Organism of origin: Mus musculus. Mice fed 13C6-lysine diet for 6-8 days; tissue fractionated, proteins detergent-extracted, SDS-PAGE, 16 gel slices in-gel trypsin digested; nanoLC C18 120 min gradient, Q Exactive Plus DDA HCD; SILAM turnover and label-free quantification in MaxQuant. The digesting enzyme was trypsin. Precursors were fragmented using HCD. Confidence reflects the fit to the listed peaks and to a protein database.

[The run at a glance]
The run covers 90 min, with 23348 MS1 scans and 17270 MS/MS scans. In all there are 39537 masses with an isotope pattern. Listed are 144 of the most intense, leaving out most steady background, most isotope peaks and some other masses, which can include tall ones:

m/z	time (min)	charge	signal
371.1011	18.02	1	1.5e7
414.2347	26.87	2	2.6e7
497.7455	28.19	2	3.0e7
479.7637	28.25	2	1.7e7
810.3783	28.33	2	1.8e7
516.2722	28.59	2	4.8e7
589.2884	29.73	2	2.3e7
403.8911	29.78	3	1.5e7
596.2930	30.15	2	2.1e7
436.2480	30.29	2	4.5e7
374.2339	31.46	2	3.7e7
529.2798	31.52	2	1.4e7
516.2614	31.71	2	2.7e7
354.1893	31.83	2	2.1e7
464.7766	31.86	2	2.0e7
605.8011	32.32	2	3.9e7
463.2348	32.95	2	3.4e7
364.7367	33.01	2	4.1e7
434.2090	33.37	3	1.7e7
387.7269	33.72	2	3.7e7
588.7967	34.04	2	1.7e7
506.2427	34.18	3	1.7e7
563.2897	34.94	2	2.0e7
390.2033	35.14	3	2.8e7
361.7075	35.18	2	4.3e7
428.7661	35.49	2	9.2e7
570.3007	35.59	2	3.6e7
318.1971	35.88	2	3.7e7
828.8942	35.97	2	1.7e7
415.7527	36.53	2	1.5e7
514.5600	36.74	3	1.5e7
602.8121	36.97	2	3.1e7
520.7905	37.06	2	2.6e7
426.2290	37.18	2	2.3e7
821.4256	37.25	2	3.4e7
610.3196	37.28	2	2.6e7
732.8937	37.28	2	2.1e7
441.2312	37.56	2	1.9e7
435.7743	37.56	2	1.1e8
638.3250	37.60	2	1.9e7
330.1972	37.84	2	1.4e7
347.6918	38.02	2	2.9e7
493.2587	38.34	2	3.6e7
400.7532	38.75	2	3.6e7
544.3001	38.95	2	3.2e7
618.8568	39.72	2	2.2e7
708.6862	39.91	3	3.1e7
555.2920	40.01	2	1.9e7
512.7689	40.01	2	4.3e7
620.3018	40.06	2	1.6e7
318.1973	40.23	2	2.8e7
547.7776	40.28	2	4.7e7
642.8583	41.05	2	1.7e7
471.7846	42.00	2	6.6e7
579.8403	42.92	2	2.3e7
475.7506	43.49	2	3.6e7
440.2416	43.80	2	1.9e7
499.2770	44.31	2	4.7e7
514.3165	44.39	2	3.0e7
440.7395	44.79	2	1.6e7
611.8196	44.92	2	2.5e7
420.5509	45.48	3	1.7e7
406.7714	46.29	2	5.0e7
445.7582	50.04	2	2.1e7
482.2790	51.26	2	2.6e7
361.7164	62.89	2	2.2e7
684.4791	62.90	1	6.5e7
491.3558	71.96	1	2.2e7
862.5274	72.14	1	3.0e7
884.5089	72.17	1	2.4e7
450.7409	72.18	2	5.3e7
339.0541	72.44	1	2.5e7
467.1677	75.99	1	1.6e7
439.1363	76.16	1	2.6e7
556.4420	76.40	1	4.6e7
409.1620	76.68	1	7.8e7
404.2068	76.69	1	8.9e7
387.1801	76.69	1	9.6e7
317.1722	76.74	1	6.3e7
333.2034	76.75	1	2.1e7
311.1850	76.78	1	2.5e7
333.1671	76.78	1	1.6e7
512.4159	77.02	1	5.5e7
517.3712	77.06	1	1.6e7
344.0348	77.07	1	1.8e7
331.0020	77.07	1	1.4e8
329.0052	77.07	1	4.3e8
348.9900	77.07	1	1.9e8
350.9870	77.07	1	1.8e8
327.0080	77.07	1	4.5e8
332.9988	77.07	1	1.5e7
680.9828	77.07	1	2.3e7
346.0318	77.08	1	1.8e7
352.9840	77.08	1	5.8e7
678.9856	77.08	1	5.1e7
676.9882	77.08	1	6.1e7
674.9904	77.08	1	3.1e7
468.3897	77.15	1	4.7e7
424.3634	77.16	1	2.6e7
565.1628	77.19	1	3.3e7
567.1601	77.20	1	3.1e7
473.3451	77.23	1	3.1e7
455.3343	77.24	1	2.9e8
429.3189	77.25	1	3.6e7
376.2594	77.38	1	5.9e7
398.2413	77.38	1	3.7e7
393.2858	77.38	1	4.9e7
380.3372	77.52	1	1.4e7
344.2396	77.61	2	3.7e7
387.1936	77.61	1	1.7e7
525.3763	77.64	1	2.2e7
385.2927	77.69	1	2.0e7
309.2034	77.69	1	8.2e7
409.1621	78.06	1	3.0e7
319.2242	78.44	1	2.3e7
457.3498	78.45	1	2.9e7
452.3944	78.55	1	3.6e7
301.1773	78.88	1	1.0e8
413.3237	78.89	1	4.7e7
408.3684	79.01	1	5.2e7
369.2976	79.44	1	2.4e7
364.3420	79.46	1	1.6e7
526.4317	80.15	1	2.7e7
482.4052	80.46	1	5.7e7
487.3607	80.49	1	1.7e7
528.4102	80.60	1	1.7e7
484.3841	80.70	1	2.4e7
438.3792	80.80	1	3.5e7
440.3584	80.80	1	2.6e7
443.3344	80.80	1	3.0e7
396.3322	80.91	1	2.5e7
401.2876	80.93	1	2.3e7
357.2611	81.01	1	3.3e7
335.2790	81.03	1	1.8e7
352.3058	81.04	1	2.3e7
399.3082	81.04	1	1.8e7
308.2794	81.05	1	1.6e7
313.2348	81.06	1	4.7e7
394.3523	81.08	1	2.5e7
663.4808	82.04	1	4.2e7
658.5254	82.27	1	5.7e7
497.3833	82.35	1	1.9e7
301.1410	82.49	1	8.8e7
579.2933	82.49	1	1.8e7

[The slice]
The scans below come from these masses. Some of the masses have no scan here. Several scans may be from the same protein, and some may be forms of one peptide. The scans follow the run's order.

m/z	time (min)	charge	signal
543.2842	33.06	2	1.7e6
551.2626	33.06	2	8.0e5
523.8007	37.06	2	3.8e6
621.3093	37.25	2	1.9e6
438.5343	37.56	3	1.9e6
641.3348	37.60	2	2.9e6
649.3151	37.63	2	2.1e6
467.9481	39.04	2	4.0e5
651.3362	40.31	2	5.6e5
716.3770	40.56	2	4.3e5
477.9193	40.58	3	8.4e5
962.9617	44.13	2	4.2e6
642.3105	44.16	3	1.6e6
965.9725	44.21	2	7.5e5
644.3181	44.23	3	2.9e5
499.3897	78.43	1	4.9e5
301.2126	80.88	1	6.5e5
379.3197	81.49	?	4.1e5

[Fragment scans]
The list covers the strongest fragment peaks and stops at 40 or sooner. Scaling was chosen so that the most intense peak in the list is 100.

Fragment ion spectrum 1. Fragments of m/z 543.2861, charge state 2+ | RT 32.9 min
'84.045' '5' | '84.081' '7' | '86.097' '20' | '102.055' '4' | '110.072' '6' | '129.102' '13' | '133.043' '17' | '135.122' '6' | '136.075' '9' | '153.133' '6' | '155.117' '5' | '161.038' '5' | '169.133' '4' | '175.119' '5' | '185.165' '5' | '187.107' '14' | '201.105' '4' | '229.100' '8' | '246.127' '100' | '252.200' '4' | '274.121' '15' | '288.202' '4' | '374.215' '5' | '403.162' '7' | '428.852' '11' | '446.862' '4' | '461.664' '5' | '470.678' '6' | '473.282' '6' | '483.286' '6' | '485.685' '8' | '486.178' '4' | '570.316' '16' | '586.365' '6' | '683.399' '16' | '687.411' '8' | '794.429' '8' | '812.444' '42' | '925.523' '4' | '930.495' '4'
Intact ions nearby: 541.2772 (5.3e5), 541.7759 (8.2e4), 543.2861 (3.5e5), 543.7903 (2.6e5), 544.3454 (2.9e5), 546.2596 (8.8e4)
Possible identities:
1. C(cam)IELSSGSVK(+6) | 0.99
Source protein: Sodium/potassium-transporting ATPase subunit alpha-3 (Atp1a3, Q6PIC6)
Labelled peaks:
153.133 y1
252.200 y2
483.286 y5
570.316 y6
683.399 y7
812.444 y8
925.523 y9
274.121 b2
403.162 b3
135.122 y1-H2O
794.429 y8-H2O
133.043 a1
246.127 a2
187.107 int. SV
84.045 immonium E-H2O
86.097 immonium L/I
102.055 immonium E

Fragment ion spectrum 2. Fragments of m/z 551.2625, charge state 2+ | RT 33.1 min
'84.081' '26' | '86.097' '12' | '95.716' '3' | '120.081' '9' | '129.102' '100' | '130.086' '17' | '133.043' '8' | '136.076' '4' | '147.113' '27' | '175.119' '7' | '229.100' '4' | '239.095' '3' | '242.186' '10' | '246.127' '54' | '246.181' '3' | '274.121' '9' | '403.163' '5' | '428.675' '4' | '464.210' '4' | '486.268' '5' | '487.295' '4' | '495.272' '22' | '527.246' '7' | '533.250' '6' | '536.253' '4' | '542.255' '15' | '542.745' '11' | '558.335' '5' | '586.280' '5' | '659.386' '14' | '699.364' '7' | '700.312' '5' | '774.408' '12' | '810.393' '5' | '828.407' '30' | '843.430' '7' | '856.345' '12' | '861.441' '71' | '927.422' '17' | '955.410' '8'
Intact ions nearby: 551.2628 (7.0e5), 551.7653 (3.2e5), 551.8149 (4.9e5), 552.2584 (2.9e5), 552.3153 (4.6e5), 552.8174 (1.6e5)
Possible identities: no reliable match

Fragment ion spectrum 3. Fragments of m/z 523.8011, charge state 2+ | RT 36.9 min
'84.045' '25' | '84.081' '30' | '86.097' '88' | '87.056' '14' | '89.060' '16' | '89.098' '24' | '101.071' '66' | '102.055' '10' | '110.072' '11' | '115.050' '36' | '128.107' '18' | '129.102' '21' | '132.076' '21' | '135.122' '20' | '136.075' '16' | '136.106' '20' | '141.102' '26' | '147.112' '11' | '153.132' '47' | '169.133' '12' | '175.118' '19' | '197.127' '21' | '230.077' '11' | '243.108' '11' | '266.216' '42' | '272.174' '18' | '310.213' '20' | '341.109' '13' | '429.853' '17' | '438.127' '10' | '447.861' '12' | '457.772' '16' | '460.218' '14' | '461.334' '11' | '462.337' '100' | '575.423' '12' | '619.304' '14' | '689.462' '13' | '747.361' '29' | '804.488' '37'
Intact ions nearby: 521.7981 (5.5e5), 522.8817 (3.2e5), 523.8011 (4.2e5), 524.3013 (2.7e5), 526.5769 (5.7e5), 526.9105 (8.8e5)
Possible identities:
1. GGQDNIPVLK(+6) | 0.99
Source protein: Sodium/potassium-transporting ATPase subunit alpha-3 (Atp1a3, Q6PIC6)
Labelled peaks:
153.132 y1
266.216 y2
462.337 y4
575.423 y5
689.462 y6
804.488 y7
115.050 b2
243.108 b3
135.122 y1-H2O
136.106 y1-NH3
457.772 y8-H2O 2+
341.109 b4-NH3
87.056 a2
169.133 int. PV-CO
197.127 int. PV
230.077 int. DN
310.213 int. IPV
84.045 immonium Q-NH3
86.097 immonium L/I
101.071 immonium Q

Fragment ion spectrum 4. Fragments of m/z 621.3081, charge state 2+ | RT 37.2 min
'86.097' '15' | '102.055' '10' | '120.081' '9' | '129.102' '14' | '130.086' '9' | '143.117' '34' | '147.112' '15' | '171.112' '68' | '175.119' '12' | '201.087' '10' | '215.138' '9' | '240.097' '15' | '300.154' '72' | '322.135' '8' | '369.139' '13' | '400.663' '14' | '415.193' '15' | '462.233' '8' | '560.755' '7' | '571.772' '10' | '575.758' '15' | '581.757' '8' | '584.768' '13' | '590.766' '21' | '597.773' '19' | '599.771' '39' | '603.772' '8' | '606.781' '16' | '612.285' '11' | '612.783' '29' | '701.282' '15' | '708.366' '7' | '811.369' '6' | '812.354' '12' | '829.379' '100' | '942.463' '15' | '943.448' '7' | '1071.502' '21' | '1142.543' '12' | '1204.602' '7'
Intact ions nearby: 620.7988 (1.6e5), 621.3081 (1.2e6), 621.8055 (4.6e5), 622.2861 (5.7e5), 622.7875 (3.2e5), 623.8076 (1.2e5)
Possible identities: no reliable match

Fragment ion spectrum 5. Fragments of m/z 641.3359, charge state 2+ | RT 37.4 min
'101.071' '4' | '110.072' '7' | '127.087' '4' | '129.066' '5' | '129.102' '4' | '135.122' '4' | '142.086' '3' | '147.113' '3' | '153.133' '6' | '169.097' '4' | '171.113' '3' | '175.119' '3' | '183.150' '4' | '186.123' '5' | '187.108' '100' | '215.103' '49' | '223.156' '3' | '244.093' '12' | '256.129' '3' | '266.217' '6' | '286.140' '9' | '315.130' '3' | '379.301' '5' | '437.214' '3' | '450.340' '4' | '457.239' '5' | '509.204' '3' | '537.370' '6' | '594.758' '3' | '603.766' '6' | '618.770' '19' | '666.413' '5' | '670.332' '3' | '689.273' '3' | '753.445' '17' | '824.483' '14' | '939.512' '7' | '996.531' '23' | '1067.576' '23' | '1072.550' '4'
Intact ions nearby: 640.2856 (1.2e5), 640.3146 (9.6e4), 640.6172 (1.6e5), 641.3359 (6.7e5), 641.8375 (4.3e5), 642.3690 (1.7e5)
Possible identities:
1. DVAGDASESALLK(+6) | 0.99
Source protein: Sodium/potassium-transporting ATPase subunit alpha-3 (Atp1a3, Q6PIC6)
Labelled peaks:
153.133 y1
266.217 y2
379.301 y3
450.340 y4
537.370 y5
666.413 y6
753.445 y7
824.483 y8
939.512 y9
996.531 y10
1067.576 y11
215.103 b2
286.140 b3
135.122 y1-H2O
187.108 a2
101.071 int. AG-CO
129.066 int. AG
171.113 int. VA
244.093 int. AGD
315.130 int. AGDA

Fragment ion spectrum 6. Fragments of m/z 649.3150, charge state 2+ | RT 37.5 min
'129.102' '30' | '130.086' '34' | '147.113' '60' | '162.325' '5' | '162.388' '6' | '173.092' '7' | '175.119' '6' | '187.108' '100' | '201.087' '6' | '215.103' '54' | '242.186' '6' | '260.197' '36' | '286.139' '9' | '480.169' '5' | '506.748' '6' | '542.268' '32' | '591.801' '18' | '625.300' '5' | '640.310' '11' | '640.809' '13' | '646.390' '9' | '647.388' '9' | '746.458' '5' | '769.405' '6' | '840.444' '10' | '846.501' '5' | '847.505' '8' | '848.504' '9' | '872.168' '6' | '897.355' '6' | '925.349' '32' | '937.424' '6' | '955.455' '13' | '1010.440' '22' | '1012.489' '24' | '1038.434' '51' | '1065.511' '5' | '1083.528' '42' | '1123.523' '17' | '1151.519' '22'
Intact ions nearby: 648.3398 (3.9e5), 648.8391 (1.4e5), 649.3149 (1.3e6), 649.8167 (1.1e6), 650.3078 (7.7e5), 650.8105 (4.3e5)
Against scan 5, the neutral mass is about 15.96 Da heavier. Shared peaks include that scan's b2 and b3. Moved by the same mass: scan 5's y7 to 769.405, y8 to 840.444, y10 to 1012.489, y11 to 1083.528.
Possible identities:
1. DVAGDASESALLK plus a sodium ion in place of a proton (+21.982 Da), site not determined | 0.90
Source protein: Sodium/potassium-transporting ATPase subunit alpha-3 (Atp1a3, Q6PIC6)
Labelled peaks:
147.113 y1
260.197 y2
769.405 y7
840.444 y8
1012.489 y10
506.748 y10 2+
1083.528 y11
542.268 y11 2+
591.801 y12 2+
215.103 b2
286.139 b3
925.349 b10
1038.434 b11
1151.519 b12
129.102 y1-H2O
130.086 y1-NH3
242.186 y2-H2O
1065.511 y11-H2O
187.108 a2
897.355 a10
1010.440 a11
1123.523 a12
640.310 parent-H2O 2+
640.809 parent-H2O 2+ iso1

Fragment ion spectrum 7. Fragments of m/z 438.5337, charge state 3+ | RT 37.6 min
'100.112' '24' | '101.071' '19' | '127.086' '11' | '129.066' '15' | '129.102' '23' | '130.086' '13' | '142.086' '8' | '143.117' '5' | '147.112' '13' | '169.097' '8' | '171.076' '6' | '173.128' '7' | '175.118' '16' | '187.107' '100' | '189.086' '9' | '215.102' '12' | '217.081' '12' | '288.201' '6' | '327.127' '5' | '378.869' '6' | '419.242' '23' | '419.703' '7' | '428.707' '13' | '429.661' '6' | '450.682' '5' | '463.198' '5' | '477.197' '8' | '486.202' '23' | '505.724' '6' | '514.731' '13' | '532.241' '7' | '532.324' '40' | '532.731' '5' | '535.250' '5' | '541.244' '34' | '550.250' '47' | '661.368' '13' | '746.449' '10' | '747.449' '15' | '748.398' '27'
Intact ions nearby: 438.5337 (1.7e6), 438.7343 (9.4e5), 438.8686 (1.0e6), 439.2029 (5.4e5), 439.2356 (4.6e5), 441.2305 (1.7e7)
Possible identities:
1. DVAGDASESALLK + a calcium ion in place of two protons (+37.947 Da) (site open) | 0.40
Source protein: Sodium/potassium-transporting ATPase subunit alpha-3 (Atp1a3, Q6PIC6), if the peptide is right
Labelled peaks:
147.112 y1
428.707 y8 2+
514.731 y10 2+
550.250 y11 2+
215.102 b2
129.102 y1-H2O
130.086 y1-NH3
419.703 y8-H2O 2+
505.724 y10-H2O 2+
541.244 y11-H2O 2+
187.107 a2
101.071 int. AG-CO
129.066 int. AG

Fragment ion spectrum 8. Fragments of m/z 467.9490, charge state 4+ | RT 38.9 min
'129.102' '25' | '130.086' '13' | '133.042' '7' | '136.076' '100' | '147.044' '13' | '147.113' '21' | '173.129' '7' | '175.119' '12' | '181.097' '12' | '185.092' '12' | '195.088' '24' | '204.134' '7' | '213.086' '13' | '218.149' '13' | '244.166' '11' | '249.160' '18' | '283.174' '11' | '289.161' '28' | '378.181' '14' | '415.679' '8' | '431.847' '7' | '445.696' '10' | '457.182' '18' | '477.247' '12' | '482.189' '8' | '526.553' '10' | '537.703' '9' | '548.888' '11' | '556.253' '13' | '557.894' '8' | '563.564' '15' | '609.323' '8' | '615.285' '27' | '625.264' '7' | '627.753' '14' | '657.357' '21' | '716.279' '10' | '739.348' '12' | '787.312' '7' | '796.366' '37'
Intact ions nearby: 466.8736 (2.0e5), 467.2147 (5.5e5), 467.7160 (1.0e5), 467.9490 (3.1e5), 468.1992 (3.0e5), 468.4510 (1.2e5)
Possible identities:
1. YQLSIHETEDPNDNR with a calcium ion in place of two protons (+37.947 Da) (unlocalised) | 0.30
Source protein: Sodium/potassium-transporting ATPase subunit alpha-3 (Atp1a3, Q6PIC6), if the peptide is right
Labelled peaks:
175.119 y1
289.161 y2
615.285 y5
526.553 y13 3+
627.753 b10 2+
136.076 immonium Y

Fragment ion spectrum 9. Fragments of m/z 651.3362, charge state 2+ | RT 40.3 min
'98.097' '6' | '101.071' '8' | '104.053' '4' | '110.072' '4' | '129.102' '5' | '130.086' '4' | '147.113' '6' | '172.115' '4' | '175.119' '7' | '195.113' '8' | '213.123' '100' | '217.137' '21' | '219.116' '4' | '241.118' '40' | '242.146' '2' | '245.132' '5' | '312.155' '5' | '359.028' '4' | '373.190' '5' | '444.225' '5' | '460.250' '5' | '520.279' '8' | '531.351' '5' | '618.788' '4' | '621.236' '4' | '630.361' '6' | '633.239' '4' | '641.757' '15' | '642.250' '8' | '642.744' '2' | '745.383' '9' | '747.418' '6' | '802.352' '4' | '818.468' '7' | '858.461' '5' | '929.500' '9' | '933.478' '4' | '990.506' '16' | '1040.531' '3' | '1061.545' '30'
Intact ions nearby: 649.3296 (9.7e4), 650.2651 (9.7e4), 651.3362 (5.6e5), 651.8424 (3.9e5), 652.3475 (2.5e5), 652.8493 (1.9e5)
Possible identities:
1. (+26)-DVAGDASESALLK | 0.80
Source protein: Sodium/potassium-transporting ATPase subunit alpha-3 (Atp1a3, Q6PIC6), if the peptide is right
Labelled peaks:
147.113 y1
531.351 y5
747.418 y7
818.468 y8
933.478 y9
990.506 y10
1061.545 y11
241.118 b2
312.155 b3
129.102 y1-H2O
130.086 y1-NH3
213.123 a2

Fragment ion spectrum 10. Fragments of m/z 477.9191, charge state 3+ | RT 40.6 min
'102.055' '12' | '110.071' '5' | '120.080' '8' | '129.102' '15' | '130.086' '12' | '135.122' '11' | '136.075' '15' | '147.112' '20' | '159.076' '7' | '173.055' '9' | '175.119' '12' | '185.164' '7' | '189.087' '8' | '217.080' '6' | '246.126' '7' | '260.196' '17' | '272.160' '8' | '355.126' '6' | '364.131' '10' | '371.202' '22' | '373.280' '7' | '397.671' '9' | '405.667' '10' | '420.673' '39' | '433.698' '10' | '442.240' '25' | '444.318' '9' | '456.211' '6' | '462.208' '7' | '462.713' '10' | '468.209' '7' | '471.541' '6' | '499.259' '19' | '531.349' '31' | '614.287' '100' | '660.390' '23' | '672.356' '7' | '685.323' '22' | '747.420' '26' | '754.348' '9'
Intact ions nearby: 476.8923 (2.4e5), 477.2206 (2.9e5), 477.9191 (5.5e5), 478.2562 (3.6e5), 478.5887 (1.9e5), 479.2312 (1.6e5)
Possible identities:
1. RDVAGDASESALLK | 0.99
Source protein: Sodium/potassium-transporting ATPase subunit alpha-3 (Atp1a3, Q6PIC6)
Labelled peaks:
147.112 y1
260.196 y2
373.280 y3
444.318 y4
531.349 y5
660.390 y6
747.420 y7
371.202 b3
442.240 b4
499.259 b5
614.287 b6
685.323 b7
129.102 y1-H2O
130.086 y1-NH3
754.348 b8-H2O
159.076 int. AS
173.055 int. GD
189.087 int. SE-CO
217.080 int. SE
272.160 int. SAL
102.055 immonium E

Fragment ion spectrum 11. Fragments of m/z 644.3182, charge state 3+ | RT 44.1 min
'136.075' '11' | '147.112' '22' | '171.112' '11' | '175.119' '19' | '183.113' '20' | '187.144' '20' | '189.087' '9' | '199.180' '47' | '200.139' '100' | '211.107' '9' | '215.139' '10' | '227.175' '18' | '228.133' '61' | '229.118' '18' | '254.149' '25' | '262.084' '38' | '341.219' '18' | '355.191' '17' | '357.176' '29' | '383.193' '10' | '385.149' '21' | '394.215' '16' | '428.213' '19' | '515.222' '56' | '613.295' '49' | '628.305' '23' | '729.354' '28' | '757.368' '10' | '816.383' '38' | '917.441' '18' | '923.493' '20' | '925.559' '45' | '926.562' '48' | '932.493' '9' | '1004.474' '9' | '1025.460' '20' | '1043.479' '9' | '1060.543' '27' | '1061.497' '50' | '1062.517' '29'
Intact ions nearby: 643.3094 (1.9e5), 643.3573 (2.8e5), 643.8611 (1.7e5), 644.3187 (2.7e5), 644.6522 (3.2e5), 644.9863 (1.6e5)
Possible identities:
1. NLEAVETLGSTSTIC(cam)SDK(+6) | 0.99
Source protein: Sodium/potassium-transporting ATPase subunit alpha-3 (Atp1a3, Q6PIC6) (or a close relative)
Labelled peaks:
355.191 y3
515.222 y4
628.305 y5
729.354 y6
816.383 y7
917.441 y8
1004.474 y9
1061.497 y10
228.133 b2
357.176 b3
428.213 b4
757.368 b7
1043.479 y10-H2O
211.107 b2-NH3
200.139 a2
171.112 int. AV
187.144 int. TL-CO
189.087 int. ST
215.139 int. TL
229.118 int. VE

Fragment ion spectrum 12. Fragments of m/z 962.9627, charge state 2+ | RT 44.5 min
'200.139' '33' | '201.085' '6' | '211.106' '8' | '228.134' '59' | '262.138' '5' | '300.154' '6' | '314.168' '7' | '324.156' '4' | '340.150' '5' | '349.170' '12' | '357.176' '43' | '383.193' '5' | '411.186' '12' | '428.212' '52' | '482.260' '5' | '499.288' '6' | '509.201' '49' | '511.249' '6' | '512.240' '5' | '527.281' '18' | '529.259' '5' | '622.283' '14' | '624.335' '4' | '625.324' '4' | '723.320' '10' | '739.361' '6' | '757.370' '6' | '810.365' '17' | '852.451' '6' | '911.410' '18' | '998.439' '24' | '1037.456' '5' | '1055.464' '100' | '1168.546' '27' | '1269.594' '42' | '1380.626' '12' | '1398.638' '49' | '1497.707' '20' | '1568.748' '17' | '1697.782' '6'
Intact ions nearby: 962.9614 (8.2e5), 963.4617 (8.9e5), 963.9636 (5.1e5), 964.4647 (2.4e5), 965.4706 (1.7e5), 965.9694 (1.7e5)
Relative to scan 11, this peptide measures about 6.02 Da lighter. The peaks in common include scan 11's b2, b3, b4 and b7. Shifted by that mass: that scan's y3 to 349.170, y4 to 509.201, y5 to 622.283, y7 to 810.365, y8 to 911.410.
Possible identities:
1. NLEAVETLGSTSTIC(cam)SDK | 0.99
Source protein: Sodium/potassium-transporting ATPase subunit alpha-3 (Atp1a3, Q6PIC6) (or a close relative)
Labelled peaks:
262.138 y2
349.170 y3
509.201 y4
622.283 y5
810.365 y7
911.410 y8
998.439 y9
1055.464 y10
1168.546 y11
1269.594 y12
1398.638 y13
1497.707 y14
1568.748 y15
1697.782 y16
228.134 b2
357.176 b3
428.212 b4
527.281 b5
757.370 b7
1037.456 y10-H2O
1380.626 y13-H2O
211.106 b2-NH3
340.150 b3-NH3
411.186 b4-NH3
739.361 b7-H2O
852.451 b8-H2O
200.139 a2
499.288 a5
201.085 int. EA
300.154 int. EAV
314.168 int. LEA

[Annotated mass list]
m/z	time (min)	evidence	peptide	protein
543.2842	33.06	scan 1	C(cam)IELSSGSVK(+6)	Atp1a3
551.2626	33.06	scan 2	no label	-
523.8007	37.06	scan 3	GGQDNIPVLK(+6)	Atp1a3
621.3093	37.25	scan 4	no label	-
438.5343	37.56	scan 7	DVAGDASESALLK and a calcium ion in place of two protons (+37.947 Da), position not fixed by the fragments (only a guess)	Atp1a3, if the peptide is right
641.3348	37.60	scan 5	DVAGDASESALLK(+6)	Atp1a3
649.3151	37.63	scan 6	DVAGDASESALLK with a sodium ion in place of a proton (+21.982 Da) (unlocalised)	Atp1a3
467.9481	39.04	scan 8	YQLSIHETEDPNDNR, carrying a calcium ion in place of two protons (+37.947 Da) at an undetermined site (only a guess)	Atp1a3, if the peptide is right
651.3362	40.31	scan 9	(+26)-DVAGDASESALLK (uncertain)	Atp1a3, if the peptide is right
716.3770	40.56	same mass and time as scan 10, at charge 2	RDVAGDASESALLK	Atp1a3
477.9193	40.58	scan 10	RDVAGDASESALLK	Atp1a3
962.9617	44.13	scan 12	NLEAVETLGSTSTIC(cam)SDK	Atp1a3 (or a close relative)
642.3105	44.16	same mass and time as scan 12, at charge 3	NLEAVETLGSTSTIC(cam)SDK	Atp1a3 (or a close relative)
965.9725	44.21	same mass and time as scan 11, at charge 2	NLEAVETLGSTSTIC(cam)SDK(+6)	Atp1a3 (or a close relative)
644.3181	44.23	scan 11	NLEAVETLGSTSTIC(cam)SDK(+6)	Atp1a3 (or a close relative)
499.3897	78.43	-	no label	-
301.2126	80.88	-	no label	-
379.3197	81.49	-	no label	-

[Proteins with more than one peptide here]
- Scans 1, 3, 5, 6, 10, 11 and 12: 5 peptides of Sodium/potassium-transporting ATPase subunit alpha-3 (Atp1a3, Q6PIC6). These scans cover residues 350-367 and 425-458 of its 1013 residues. 1 of the peptides could also come from a close relative. Scans 7, 8 and 9 may belong here too.